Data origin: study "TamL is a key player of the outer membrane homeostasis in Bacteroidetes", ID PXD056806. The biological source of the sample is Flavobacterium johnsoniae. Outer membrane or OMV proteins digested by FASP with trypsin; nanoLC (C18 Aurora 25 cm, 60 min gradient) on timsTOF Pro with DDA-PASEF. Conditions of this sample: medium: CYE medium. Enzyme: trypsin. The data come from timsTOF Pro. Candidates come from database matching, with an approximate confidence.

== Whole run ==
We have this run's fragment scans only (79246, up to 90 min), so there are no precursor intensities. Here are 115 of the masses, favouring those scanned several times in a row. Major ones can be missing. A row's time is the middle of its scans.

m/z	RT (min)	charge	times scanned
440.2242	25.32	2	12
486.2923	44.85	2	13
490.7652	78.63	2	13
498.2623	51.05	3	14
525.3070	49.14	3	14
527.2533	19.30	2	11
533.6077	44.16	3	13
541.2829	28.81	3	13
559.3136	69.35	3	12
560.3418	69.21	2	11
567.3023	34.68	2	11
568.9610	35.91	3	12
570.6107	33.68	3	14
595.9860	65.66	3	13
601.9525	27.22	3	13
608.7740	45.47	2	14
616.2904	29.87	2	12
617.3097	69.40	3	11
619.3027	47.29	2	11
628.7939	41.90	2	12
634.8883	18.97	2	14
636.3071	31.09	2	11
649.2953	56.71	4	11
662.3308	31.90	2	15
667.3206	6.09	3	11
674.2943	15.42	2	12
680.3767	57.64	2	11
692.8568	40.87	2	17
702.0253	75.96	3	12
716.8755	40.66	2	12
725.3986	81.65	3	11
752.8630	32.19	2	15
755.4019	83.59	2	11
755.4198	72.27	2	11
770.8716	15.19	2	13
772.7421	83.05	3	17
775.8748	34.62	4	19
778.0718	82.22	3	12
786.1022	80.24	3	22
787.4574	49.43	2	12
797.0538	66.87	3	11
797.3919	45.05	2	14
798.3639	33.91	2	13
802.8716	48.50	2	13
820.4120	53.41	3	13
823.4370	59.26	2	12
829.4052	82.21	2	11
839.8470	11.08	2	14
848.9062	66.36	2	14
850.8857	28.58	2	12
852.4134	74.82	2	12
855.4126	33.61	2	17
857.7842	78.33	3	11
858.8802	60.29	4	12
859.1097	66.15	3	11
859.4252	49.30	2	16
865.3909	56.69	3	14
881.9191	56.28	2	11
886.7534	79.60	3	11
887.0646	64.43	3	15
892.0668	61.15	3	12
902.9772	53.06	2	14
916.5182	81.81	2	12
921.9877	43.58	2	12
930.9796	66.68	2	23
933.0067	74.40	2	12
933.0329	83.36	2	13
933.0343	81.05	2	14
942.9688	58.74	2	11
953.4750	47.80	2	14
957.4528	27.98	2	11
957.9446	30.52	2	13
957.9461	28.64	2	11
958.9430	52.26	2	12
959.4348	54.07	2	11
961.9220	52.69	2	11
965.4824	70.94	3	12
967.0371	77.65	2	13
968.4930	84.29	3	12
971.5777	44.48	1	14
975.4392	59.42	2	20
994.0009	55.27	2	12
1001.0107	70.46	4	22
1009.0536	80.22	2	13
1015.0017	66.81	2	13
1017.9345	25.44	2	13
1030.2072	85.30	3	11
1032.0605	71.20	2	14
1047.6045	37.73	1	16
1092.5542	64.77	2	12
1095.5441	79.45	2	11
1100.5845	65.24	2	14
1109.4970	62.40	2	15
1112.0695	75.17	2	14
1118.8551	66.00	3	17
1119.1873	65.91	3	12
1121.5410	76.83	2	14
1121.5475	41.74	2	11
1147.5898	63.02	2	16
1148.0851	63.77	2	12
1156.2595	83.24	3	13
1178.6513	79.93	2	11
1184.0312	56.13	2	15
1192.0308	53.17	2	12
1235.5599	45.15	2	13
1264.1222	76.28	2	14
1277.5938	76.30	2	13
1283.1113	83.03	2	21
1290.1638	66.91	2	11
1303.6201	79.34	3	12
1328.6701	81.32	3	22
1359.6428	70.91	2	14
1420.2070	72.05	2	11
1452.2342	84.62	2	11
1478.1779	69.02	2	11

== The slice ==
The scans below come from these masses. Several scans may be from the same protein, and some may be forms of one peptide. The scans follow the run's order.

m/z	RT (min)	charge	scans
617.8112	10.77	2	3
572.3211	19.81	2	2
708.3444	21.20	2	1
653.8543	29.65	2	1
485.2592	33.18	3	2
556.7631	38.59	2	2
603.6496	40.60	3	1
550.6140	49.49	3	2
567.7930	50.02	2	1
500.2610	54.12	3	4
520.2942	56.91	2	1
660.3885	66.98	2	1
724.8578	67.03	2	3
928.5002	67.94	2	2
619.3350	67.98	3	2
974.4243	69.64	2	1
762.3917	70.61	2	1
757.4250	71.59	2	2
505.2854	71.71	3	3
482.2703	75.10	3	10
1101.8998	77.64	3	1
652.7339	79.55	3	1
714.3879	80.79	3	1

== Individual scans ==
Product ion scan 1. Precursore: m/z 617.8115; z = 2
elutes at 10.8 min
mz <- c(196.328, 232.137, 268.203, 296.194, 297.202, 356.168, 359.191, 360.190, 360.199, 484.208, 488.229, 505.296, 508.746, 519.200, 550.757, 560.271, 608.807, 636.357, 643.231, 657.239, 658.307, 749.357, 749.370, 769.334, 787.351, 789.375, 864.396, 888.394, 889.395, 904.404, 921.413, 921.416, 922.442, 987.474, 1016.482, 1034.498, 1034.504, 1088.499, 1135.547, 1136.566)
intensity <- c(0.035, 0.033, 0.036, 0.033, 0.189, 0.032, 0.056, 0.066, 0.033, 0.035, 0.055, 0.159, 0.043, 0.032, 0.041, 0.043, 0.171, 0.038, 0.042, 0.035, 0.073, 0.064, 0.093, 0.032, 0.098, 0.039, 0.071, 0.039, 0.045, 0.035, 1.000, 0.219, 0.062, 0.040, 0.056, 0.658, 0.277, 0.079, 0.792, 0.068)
Explained peaks:
ion	m/z
y4	505.296
y6	749.370
y7	864.396
y8	921.416
y9	1034.498
y10	1135.547
b9	987.474
b10	1088.499
y3-H2O	359.191
y8-NH3	904.404
y9-H2O	1016.482
y9-H2O²⁺	508.746
b3-H2O	296.194
precursor-H2O²⁺	608.807
Call: VTLGDDEKETK
Match confidence: firm, 99%
Also possible: n/a

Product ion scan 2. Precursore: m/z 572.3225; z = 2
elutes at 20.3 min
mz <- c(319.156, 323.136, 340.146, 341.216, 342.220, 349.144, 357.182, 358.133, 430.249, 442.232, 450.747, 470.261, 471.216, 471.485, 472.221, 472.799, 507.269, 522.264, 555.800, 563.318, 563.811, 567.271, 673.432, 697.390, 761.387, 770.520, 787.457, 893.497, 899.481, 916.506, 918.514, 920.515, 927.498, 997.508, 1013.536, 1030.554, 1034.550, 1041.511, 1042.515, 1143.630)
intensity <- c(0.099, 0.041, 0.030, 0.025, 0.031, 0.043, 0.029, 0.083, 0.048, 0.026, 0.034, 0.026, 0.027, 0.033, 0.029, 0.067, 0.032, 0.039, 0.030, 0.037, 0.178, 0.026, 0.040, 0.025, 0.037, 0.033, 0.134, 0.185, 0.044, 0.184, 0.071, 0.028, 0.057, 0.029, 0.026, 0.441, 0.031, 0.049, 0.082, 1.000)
Explained peaks:
ion	m/z
y3	319.156
y6	673.432
y7	787.457
y8	916.506
y9	1030.554
b3	357.182
b4	471.216
b6	697.390
y8-NH3	899.481
y9-NH3	1013.536
y9-NH3²⁺	507.269
b3-NH3	340.146
b5-NH3	567.271
precursor-H2O²⁺	563.318
precursor-NH3²⁺	563.811
precursor	1143.630
internal NLI	341.216
internal NEN	358.133
internal ENLI	470.261
Call: INENLIKGDK
Match confidence: firm, 99%
Also possible: n/a

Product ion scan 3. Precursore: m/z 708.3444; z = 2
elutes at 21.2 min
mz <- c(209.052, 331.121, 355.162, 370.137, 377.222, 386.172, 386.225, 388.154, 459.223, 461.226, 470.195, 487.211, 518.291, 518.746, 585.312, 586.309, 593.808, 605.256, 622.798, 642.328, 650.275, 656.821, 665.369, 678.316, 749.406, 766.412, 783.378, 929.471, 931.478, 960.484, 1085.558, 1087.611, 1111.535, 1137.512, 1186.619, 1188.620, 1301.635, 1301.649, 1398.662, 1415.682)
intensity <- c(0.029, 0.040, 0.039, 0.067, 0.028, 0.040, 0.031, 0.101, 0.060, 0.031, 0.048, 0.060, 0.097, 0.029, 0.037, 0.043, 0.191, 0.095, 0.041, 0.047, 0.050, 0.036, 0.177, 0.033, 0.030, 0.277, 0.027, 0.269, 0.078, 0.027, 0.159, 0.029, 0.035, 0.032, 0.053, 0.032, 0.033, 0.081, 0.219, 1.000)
Explained peaks:
ion	m/z
y4	518.291
y5	665.369
y6	766.412
y7	929.471
y9	1085.558
y10	1186.619
y10²⁺	593.808
y11	1301.635
b3	331.121
b5	487.211
b6	650.275
y11-H2O²⁺	642.328
b4-H2O	370.137
b5-NH3	470.195
b10-NH3	1137.512
precursor	1415.682
Call: NDTGVYTFKQDK
Match confidence: firm, 99%
Also possible: n/a

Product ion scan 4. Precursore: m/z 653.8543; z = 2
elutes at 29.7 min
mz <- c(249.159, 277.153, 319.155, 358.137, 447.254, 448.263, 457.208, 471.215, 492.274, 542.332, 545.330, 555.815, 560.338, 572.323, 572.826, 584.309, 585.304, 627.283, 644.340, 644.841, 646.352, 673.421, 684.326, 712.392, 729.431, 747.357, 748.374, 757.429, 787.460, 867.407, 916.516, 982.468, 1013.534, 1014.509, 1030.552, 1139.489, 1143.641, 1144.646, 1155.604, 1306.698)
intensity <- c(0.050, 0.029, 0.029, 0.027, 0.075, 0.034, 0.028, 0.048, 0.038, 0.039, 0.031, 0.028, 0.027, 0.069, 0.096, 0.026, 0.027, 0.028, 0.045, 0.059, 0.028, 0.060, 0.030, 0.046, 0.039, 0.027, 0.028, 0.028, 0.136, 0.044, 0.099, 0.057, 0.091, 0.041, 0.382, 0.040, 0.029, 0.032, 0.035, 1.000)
Against scan 2, the neutral mass is about 163.06 Da heavier. Shared peaks include that scan's y3, y6, y7, y8 and y9.
Explained peaks:
ion	m/z
y3	319.155
y4	447.254
y5	560.338
y6	673.421
y7	787.460
y8	916.516
y9	1030.552
y10	1143.641
y10²⁺	572.323
b2	277.153
b6	747.357
y5-H2O	542.332
y9-NH3	1013.534
a2	249.159
precursor-H2O²⁺	644.841
precursor	1306.698
internal INEN	471.215
y10²⁺ 13C	572.826
y10 13C	1144.646
Call: YINENLIKGDK
Match confidence: firm, 99%
Also possible: n/a

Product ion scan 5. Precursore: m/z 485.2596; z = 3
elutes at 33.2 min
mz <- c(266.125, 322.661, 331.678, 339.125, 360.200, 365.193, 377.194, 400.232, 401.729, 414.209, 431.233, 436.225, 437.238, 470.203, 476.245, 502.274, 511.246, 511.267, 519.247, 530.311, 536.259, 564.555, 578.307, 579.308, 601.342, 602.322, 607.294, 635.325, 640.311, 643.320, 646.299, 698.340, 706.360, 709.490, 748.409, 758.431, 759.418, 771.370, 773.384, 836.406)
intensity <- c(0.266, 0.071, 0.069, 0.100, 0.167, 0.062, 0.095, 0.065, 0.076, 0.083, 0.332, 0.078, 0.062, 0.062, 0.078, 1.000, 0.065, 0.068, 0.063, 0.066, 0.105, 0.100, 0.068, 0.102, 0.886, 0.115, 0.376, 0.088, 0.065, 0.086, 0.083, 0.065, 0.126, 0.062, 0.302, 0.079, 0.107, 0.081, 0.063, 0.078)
Explained peaks:
ion	m/z
y3	360.200
y4	431.233
y5	502.274
y6	601.342
y7	748.409
b3	266.125
b4	365.193
b5	436.225
b7	607.294
b8	706.360
y4-NH3	414.209
b9-NH3	836.406
Call: GHAVANGVFVAAANR
Match confidence: firm, 99%
Also possible: n/a

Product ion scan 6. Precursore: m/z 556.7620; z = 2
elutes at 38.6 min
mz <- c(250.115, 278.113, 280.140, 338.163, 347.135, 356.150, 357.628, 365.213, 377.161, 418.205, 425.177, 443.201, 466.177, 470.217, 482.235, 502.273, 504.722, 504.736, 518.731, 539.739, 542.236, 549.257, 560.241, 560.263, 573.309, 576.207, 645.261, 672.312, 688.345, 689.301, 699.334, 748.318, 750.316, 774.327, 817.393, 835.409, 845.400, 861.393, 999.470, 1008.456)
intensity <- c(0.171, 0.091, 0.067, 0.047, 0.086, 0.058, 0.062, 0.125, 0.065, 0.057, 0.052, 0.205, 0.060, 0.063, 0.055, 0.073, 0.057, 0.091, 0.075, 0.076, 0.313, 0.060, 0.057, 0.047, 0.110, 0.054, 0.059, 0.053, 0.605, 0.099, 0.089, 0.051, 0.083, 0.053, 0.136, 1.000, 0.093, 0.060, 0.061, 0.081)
Explained peaks:
ion	m/z
y3	365.213
y4	502.273
y5	573.309
y6	688.345
y7	835.409
y7²⁺	418.205
b2	278.113
b3	425.177
b6	748.318
y7-H2O	817.393
a2	250.115
internal AHA	280.140
Call: NYFDAHAFK
Match confidence: firm, 99%
Also possible: n/a

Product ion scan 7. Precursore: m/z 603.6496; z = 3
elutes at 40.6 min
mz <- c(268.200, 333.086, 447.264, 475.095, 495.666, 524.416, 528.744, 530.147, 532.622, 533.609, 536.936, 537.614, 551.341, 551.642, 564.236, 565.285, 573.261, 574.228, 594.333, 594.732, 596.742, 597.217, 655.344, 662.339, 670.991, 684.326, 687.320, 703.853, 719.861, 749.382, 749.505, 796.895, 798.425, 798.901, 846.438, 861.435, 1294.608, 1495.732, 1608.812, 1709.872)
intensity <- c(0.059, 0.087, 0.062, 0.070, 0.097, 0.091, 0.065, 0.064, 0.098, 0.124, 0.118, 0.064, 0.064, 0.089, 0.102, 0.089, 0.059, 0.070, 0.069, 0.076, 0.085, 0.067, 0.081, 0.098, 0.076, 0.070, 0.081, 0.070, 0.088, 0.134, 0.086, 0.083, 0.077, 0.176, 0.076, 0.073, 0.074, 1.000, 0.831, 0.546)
Against scan 1, this peptide measures about 574.32 Da heavier. Shifted by that mass: scan 1's y8 to 1495.732 (y13 here), y9 to 1608.812 (y14 here), y10 to 1709.872 (y15 here).
Explained peaks:
ion	m/z
y11²⁺	662.339
y12²⁺	719.861
y13	1495.732
y14	1608.812
y15	1709.872
y15-H2O²⁺	846.438
Call: VTLGDDEKETKFELGK
Match confidence: good, 90%
Also possible: n/a

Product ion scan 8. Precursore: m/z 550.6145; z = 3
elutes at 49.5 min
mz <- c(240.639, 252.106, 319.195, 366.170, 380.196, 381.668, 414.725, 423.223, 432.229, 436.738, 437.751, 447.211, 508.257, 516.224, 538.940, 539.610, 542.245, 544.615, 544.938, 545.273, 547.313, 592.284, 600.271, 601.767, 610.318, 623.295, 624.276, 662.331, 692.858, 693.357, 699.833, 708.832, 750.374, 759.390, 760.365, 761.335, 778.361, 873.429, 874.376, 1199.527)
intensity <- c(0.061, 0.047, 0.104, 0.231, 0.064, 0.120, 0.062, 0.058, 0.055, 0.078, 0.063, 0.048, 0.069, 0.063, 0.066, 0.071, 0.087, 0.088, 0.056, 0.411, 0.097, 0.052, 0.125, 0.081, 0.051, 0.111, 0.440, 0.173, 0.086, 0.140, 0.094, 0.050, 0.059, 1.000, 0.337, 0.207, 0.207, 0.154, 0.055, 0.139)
Explained peaks:
ion	m/z
y3	319.195
y5	547.313
y6	662.331
y7	759.390
y7²⁺	380.196
y8²⁺	436.738
y12²⁺	692.858
b6	778.361
y11-H2O²⁺	610.318
b4-H2O	508.257
b5-H2O	623.295
b5-NH3	624.276
b6-NH3	761.335
b7-H2O	873.429
precursor-H2O³⁺	544.615
precursor-NH3³⁺	544.938
internal PDDIT	542.245
y12²⁺ 13C	693.357
Call: QHFIDHLPDDITAK
Match confidence: good, 90%
Also possible: n/a

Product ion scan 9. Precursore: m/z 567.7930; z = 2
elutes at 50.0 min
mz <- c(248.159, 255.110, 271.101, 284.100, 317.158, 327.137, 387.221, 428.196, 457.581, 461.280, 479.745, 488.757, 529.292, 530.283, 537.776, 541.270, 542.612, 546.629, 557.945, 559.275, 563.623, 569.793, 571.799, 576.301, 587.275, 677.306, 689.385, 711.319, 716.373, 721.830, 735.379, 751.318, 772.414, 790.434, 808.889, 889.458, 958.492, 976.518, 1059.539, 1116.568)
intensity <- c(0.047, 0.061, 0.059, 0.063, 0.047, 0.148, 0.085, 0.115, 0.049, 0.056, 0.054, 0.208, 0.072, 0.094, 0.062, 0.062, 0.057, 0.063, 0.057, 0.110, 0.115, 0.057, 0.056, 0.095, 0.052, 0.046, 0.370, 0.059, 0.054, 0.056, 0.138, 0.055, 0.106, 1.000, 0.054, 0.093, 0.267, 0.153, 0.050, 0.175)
Explained peaks:
ion	m/z
y4	461.280
y5	576.301
y6	689.385
y7	790.434
y8	976.518
y8²⁺	488.757
y7-H2O	772.414
y8-H2O	958.492
b4-H2O	428.196
b5-H2O	541.270
a3	317.158
precursor-NH3²⁺	559.275
Call: ASWTIDNISK
Match confidence: firm, 99%
Also possible: n/a

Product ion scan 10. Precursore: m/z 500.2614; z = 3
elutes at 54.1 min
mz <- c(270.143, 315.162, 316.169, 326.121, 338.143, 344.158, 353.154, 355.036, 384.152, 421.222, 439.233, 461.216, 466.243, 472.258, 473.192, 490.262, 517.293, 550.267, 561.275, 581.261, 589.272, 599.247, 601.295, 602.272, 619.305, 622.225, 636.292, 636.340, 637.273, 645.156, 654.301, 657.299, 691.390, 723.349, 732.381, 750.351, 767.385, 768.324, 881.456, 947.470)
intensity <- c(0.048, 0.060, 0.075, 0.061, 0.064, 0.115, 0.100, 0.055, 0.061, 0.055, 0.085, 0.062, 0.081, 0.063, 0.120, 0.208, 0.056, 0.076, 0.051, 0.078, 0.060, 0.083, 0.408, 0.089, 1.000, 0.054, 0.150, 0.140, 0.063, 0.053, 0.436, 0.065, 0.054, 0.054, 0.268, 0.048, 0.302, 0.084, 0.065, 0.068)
Explained peaks:
ion	m/z
y5	490.262
y6	619.305
y7	732.381
b3	353.154
b4	466.243
b6	654.301
b7	767.385
y3-NH3	315.162
y5-H2O	472.258
y6-H2O	601.295
y6-NH3	602.272
b6-H2O	636.292
b6-NH3	637.273
b7-NH3	750.351
internal GTNA	344.158
Call: TNHLMGLLEGTNAK
Match confidence: good, 90%
Also possible: n/a

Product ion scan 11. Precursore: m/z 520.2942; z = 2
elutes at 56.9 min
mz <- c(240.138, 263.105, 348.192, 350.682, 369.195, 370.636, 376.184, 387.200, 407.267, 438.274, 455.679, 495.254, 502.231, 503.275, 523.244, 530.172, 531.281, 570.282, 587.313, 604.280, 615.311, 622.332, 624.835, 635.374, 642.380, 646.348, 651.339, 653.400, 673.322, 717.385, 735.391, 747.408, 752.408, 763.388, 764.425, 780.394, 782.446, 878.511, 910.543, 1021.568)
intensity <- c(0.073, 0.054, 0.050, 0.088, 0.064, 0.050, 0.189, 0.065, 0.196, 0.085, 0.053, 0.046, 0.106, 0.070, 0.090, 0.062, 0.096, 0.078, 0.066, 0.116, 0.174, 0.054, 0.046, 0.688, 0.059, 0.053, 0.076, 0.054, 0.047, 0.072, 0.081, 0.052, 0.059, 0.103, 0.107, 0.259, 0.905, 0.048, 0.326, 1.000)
Explained peaks:
ion	m/z
y3	407.267
y5	635.374
y6	782.446
y7	910.543
b6	780.394
y6-H2O	764.425
b2-H2O	240.138
b3-H2O	387.200
b4-H2O	502.231
b5-H2O	615.311
internal FD	263.105
Call: EKFDIFIK
Match confidence: firm, 99%
Also possible: n/a

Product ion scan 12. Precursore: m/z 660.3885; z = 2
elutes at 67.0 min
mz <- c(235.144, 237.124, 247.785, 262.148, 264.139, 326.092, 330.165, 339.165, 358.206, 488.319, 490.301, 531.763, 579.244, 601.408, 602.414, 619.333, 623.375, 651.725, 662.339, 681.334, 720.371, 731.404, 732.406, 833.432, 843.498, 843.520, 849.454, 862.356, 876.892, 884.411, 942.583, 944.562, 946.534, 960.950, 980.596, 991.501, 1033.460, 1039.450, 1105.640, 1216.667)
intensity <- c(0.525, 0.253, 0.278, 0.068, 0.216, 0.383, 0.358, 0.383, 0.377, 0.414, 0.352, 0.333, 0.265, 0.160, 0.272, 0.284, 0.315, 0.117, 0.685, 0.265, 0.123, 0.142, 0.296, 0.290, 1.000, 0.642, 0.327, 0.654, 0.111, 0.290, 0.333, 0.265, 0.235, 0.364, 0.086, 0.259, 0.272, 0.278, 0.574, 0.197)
Explained peaks:
ion	m/z
y2	262.148
y4	488.319
y5	601.408
y7	843.498
y8	942.583
y9	1105.640
y3-NH3	358.206
Call: LTYVNQLLISR
Match confidence: firm, 99%
Also possible: n/a

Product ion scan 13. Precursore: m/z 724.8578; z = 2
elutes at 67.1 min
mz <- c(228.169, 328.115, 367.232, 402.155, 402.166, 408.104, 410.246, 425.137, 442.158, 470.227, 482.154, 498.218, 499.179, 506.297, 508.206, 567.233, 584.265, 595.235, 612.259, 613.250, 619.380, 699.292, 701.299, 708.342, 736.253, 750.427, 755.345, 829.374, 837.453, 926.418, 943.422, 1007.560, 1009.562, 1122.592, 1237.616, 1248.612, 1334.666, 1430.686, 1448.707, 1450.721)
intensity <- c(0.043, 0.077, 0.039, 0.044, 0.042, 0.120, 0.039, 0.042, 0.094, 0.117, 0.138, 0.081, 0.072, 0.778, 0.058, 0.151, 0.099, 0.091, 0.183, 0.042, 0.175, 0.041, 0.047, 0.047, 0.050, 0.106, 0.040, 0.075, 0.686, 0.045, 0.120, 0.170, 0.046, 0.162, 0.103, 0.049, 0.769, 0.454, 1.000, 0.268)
Explained peaks:
ion	m/z
y4	506.297
y5	619.380
y6	750.427
y7	837.453
y9	1007.560
y10	1122.592
y11	1237.616
y12	1334.666
b4	442.158
b5	499.179
b6	612.259
b7	699.292
b9	943.422
y2-H2O	228.169
b4-NH3	425.137
b5-NH3	482.154
b6-NH3	595.235
a6	584.265
precursor	1448.707
internal PDD	328.115
internal PDDGI	498.218
Call: NPDDGISMIPYVK
Match confidence: firm, 99%
Also possible: n/a

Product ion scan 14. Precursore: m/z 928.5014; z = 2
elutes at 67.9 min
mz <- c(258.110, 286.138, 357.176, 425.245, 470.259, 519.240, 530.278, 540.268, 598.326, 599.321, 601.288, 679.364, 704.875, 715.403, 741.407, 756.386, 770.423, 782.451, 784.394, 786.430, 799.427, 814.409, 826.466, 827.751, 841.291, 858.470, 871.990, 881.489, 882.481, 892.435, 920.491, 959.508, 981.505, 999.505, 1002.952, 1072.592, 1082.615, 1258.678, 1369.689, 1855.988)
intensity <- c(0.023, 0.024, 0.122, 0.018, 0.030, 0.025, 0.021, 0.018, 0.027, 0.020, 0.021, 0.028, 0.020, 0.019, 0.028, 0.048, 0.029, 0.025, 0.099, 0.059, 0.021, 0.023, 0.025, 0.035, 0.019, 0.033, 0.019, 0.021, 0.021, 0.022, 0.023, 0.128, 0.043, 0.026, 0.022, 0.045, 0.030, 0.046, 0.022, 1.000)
Explained peaks:
ion	m/z
y8	858.470
y9	959.508
y10	1072.592
y11	1258.678
b3	286.138
b4	357.176
b5	470.259
b6	598.326
b7	784.394
y12-NH3	1369.689
y13-H2O²⁺	741.407
y15-H2O²⁺	826.466
b9-NH3	981.505
precursor	1855.988
Call: DAVALQWLTPAQTADKK
Match confidence: good, 90%
Also possible: n/a

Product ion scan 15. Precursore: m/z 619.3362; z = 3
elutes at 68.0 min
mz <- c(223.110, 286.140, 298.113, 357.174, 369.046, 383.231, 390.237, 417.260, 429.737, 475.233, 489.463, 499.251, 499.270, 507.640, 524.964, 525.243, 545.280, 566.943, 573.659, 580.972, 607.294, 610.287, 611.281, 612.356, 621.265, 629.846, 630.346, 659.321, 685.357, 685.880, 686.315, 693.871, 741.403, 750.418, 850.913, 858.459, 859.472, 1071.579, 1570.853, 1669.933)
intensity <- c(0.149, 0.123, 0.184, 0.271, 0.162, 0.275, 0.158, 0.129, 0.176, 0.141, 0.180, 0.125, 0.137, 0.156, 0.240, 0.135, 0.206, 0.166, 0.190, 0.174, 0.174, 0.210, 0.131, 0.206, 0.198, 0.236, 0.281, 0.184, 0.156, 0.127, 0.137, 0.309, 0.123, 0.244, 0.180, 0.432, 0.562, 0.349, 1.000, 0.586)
Same neutral mass as scan 14, at another charge and at about the same time. Recurring here: scan 14's b3, b4 and y8.
Explained peaks:
ion	m/z
y3	390.237
y8	858.459
y8²⁺	429.737
y11²⁺	629.846
y12²⁺	693.871
y13²⁺	750.418
y14	1570.853
y15	1669.933
b3	286.140
b4	357.174
y12-NH3²⁺	685.357
y13-H2O²⁺	741.403
internal LTPA	383.231
internal ALQW	499.270
y11²⁺ 13C	630.346
Call: DAVALQWLTPAQTADKK
Match confidence: good, 90%
Also possible: n/a

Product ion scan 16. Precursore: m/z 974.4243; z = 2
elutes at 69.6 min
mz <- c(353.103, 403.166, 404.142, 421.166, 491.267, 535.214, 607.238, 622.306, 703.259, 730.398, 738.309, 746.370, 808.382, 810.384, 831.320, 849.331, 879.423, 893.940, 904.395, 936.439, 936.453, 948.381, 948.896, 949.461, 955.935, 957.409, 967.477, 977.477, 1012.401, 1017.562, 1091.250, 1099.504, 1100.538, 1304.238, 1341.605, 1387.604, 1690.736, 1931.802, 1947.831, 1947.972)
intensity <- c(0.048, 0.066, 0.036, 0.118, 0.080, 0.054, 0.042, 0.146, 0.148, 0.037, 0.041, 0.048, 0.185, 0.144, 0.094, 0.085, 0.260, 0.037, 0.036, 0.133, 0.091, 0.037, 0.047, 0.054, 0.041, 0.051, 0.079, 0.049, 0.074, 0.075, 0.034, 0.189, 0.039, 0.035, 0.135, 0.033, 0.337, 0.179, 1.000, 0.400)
Explained peaks:
ion	m/z
y4	491.267
y5	622.306
y6	808.382
y7	879.423
y8	936.439
y9	1099.504
y11	1341.605
y14	1690.736
b3	421.166
b5	607.238
b7	849.331
b8	1012.401
b3-H2O	403.166
b3-NH3	404.142
b6-H2O	703.259
b7-H2O	831.320
precursor	1947.831
internal ENQY	535.214
Call: EQYGENQYGAWMNVMK
Match confidence: firm, 99%
Also possible: n/a

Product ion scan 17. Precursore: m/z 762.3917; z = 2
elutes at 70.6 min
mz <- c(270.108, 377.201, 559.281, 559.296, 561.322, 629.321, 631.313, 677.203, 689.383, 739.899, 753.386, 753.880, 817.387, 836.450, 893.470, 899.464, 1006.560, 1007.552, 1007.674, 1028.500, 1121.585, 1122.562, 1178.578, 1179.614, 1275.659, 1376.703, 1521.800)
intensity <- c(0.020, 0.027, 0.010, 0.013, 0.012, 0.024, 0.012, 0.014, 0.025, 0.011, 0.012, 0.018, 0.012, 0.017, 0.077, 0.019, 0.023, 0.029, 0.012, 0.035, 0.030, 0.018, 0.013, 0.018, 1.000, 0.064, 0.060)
Explained peaks:
ion	m/z
y3	377.201
y5	561.322
y6	689.383
y7	836.450
y8	893.470
y9	1006.560
y10	1121.585
y12	1275.659
y13	1376.703
b6	631.313
y12-H2O²⁺	629.321
b8-H2O	817.387
precursor-H2O²⁺	753.386
precursor-NH3²⁺	753.880
internal PGD	270.108
Call: FTPGDLGFQAIETK
Match confidence: firm, 99%
Also possible: n/a

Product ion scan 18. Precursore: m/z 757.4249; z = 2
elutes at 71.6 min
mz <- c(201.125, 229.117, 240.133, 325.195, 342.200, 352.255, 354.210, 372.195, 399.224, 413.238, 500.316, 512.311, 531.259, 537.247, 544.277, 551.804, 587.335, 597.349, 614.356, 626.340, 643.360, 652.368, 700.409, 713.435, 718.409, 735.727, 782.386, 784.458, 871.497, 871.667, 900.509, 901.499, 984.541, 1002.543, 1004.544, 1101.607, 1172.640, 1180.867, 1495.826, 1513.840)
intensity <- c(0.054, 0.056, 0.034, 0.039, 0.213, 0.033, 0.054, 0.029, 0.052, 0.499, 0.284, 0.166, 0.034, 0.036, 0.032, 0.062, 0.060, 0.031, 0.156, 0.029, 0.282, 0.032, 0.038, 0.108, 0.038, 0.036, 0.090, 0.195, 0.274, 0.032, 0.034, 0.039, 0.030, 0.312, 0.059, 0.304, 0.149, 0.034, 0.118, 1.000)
Explained peaks:
ion	m/z
y4	500.316
y5	614.356
y6	713.435
y7	784.458
y8	871.497
y9	1002.543
y10	1101.607
y11	1172.640
b2	229.117
b3	342.200
b4	413.238
b5	512.311
b6	643.360
y9-H2O	984.541
a2	201.125
precursor	1513.840
internal PQK	354.210
Call: DLLAVMSAVNPQKK
Match confidence: firm, 99%
Also possible: n/a

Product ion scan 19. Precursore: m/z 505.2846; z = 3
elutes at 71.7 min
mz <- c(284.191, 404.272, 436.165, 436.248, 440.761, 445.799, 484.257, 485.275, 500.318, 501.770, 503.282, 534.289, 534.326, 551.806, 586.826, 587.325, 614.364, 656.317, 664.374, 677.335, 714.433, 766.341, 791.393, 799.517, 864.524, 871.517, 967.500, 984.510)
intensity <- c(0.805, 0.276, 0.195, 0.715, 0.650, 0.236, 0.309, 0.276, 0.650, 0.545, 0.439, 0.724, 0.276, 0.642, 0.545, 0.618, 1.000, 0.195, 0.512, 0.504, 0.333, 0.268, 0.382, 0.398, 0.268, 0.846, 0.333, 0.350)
Explained peaks:
ion	m/z
y4	500.318
y5	614.364
y8²⁺	436.248
y9²⁺	501.770
y11²⁺	586.826
y9-H2O	984.510
y11²⁺ 13C	587.325
Call: DLLAVMSAVNPQKK
Match confidence: good, 90%
Also possible: n/a

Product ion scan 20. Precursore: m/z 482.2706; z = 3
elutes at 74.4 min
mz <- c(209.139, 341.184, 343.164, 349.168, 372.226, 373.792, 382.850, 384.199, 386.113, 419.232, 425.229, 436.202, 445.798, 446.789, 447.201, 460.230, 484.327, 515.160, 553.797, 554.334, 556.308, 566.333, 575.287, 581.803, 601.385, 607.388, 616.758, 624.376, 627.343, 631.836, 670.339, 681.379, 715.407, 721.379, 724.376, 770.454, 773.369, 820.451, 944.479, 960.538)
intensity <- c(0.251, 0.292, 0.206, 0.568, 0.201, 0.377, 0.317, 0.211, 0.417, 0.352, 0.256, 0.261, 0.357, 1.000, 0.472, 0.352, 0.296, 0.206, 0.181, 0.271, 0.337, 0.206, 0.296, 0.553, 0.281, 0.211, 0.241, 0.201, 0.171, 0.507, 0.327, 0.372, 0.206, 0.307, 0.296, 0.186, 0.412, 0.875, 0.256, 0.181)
Explained peaks: none
Call: none found

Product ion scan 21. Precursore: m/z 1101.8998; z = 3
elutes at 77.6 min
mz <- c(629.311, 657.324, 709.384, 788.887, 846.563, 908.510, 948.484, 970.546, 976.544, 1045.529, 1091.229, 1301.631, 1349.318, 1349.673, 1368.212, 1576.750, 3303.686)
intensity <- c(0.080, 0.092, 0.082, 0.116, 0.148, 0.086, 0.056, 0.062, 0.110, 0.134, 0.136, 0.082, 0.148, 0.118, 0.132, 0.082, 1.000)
Explained peaks:
ion	m/z
y15²⁺	788.887
b5	657.324
b7	948.484
b8	1045.529
precursor	3303.686
Call: LEDWIYKPGIPSNITPVSSADFDAIDAIQK
Match confidence: tentative, 60%
Also possible: n/a

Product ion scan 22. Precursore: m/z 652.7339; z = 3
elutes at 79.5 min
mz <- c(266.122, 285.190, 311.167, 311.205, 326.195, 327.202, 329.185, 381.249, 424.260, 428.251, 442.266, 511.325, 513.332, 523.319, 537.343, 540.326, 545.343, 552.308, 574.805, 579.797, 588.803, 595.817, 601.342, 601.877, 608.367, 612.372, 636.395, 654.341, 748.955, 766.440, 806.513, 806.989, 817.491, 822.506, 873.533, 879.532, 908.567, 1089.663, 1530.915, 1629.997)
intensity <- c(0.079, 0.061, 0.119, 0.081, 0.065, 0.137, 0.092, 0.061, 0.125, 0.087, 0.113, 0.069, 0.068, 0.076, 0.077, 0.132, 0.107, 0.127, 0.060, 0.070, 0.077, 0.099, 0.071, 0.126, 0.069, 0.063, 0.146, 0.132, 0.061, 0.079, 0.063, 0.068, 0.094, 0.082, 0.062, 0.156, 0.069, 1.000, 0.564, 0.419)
Explained peaks:
ion	m/z
y4	537.343
y5	608.367
y7	766.440
y8	879.532
y10	1089.663
y10²⁺	545.343
y11²⁺	601.877
y15	1530.915
y16	1629.997
b4	327.202
y16-NH3²⁺	806.989
b7-H2O	552.308
Call: AAAIVGSLALPLLSAAVYKK
Match confidence: good, 90%
Also possible: n/a

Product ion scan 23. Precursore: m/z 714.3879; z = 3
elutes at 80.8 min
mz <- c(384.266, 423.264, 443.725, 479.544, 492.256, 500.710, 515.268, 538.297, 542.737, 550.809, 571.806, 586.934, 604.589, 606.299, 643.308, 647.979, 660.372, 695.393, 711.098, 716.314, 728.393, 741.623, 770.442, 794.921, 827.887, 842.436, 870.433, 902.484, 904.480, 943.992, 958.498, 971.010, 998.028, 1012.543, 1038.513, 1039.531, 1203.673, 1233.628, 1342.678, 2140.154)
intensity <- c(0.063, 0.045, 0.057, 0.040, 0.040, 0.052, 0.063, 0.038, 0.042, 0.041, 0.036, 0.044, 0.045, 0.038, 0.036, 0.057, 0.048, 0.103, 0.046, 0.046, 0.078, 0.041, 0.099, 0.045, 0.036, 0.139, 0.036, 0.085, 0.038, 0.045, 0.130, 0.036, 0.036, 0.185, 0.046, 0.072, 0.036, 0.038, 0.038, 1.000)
Explained peaks: none
Call: unidentified

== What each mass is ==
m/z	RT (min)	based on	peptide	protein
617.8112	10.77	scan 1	VTLGDDEKETK	Aminopeptidase N (A5FJN6)
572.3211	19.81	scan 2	INENLIKGDK	Aminopeptidase N (A5FJN6)
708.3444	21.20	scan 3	NDTGVYTFKQDK	Aminopeptidase N (A5FJN6)
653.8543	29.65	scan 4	YINENLIKGDK	Aminopeptidase N (A5FJN6)
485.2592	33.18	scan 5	GHAVANGVFVAAANR	Nitrilase/cyanide hydratase and apolipoprotein N-acyltransferase (A5FEE2)
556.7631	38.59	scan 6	NYFDAHAFK	Aminopeptidase N (A5FJN6)
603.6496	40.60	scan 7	VTLGDDEKETKFELGK	Aminopeptidase N (A5FJN6)
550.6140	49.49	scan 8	QHFIDHLPDDITAK	Aminopeptidase N (A5FJN6)
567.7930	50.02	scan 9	ASWTIDNISK	Aminopeptidase N (A5FJN6)
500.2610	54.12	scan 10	TNHLMGLLEGTNAK	Probable nicotinate-nucleotide pyrophosphorylase [carboxylating] (A5FE64)
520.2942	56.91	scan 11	EKFDIFIK	Aminopeptidase N (A5FJN6)
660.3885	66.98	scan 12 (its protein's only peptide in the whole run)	LTYVNQLLISR	DUF5777 domain-containing protein (A0A1M5KNF6) (rests on one peptide)
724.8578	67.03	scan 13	NPDDGISMIPYVK	Aminopeptidase N (A5FJN6)
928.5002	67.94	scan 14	DAVALQWLTPAQTADKK	Aminopeptidase N (A5FJN6)
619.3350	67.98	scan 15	DAVALQWLTPAQTADKK	Aminopeptidase N (A5FJN6)
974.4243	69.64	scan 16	EQYGENQYGAWMNVMK	Nitrilase/cyanide hydratase and apolipoprotein N-acyltransferase (A5FEE2)
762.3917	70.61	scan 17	FTPGDLGFQAIETK	Nitrilase/cyanide hydratase and apolipoprotein N-acyltransferase (A5FEE2)
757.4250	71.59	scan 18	DLLAVMSAVNPQKK	Aminopeptidase N (A5FJN6)
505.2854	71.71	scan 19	DLLAVMSAVNPQKK	Aminopeptidase N (A5FJN6)
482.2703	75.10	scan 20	unassigned	-
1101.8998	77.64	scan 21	LEDWIYKPGIPSNITPVSSADFDAIDAIQK (uncertain)	Aminopeptidase N (A5FJN6), if the peptide is right
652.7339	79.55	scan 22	AAAIVGSLALPLLSAAVYKK	PrgI family protein (A0A1M5TU18)
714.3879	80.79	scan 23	unassigned	-

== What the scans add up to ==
- Scans 1, 2, 3, 4, 6, 7, 8, 9, 11, 13, 14, 15, 18 and 19: 12 peptides of Aminopeptidase N (Fjoh_1551, A5FJN6). These scans cover residues 62-71, 87-102, 131-147, 185-210, 388-400, 415-431, 441-451 and 509-522 of its 615 residues. Scan 21 may belong here too.
- Scans 5, 16 and 17: 3 peptides of Nitrilase/cyanide hydratase and apolipoprotein N-acyltransferase (Fjoh_3416, A5FEE2). These scans cover residues 133-146 and 189-219 of its 296 residues.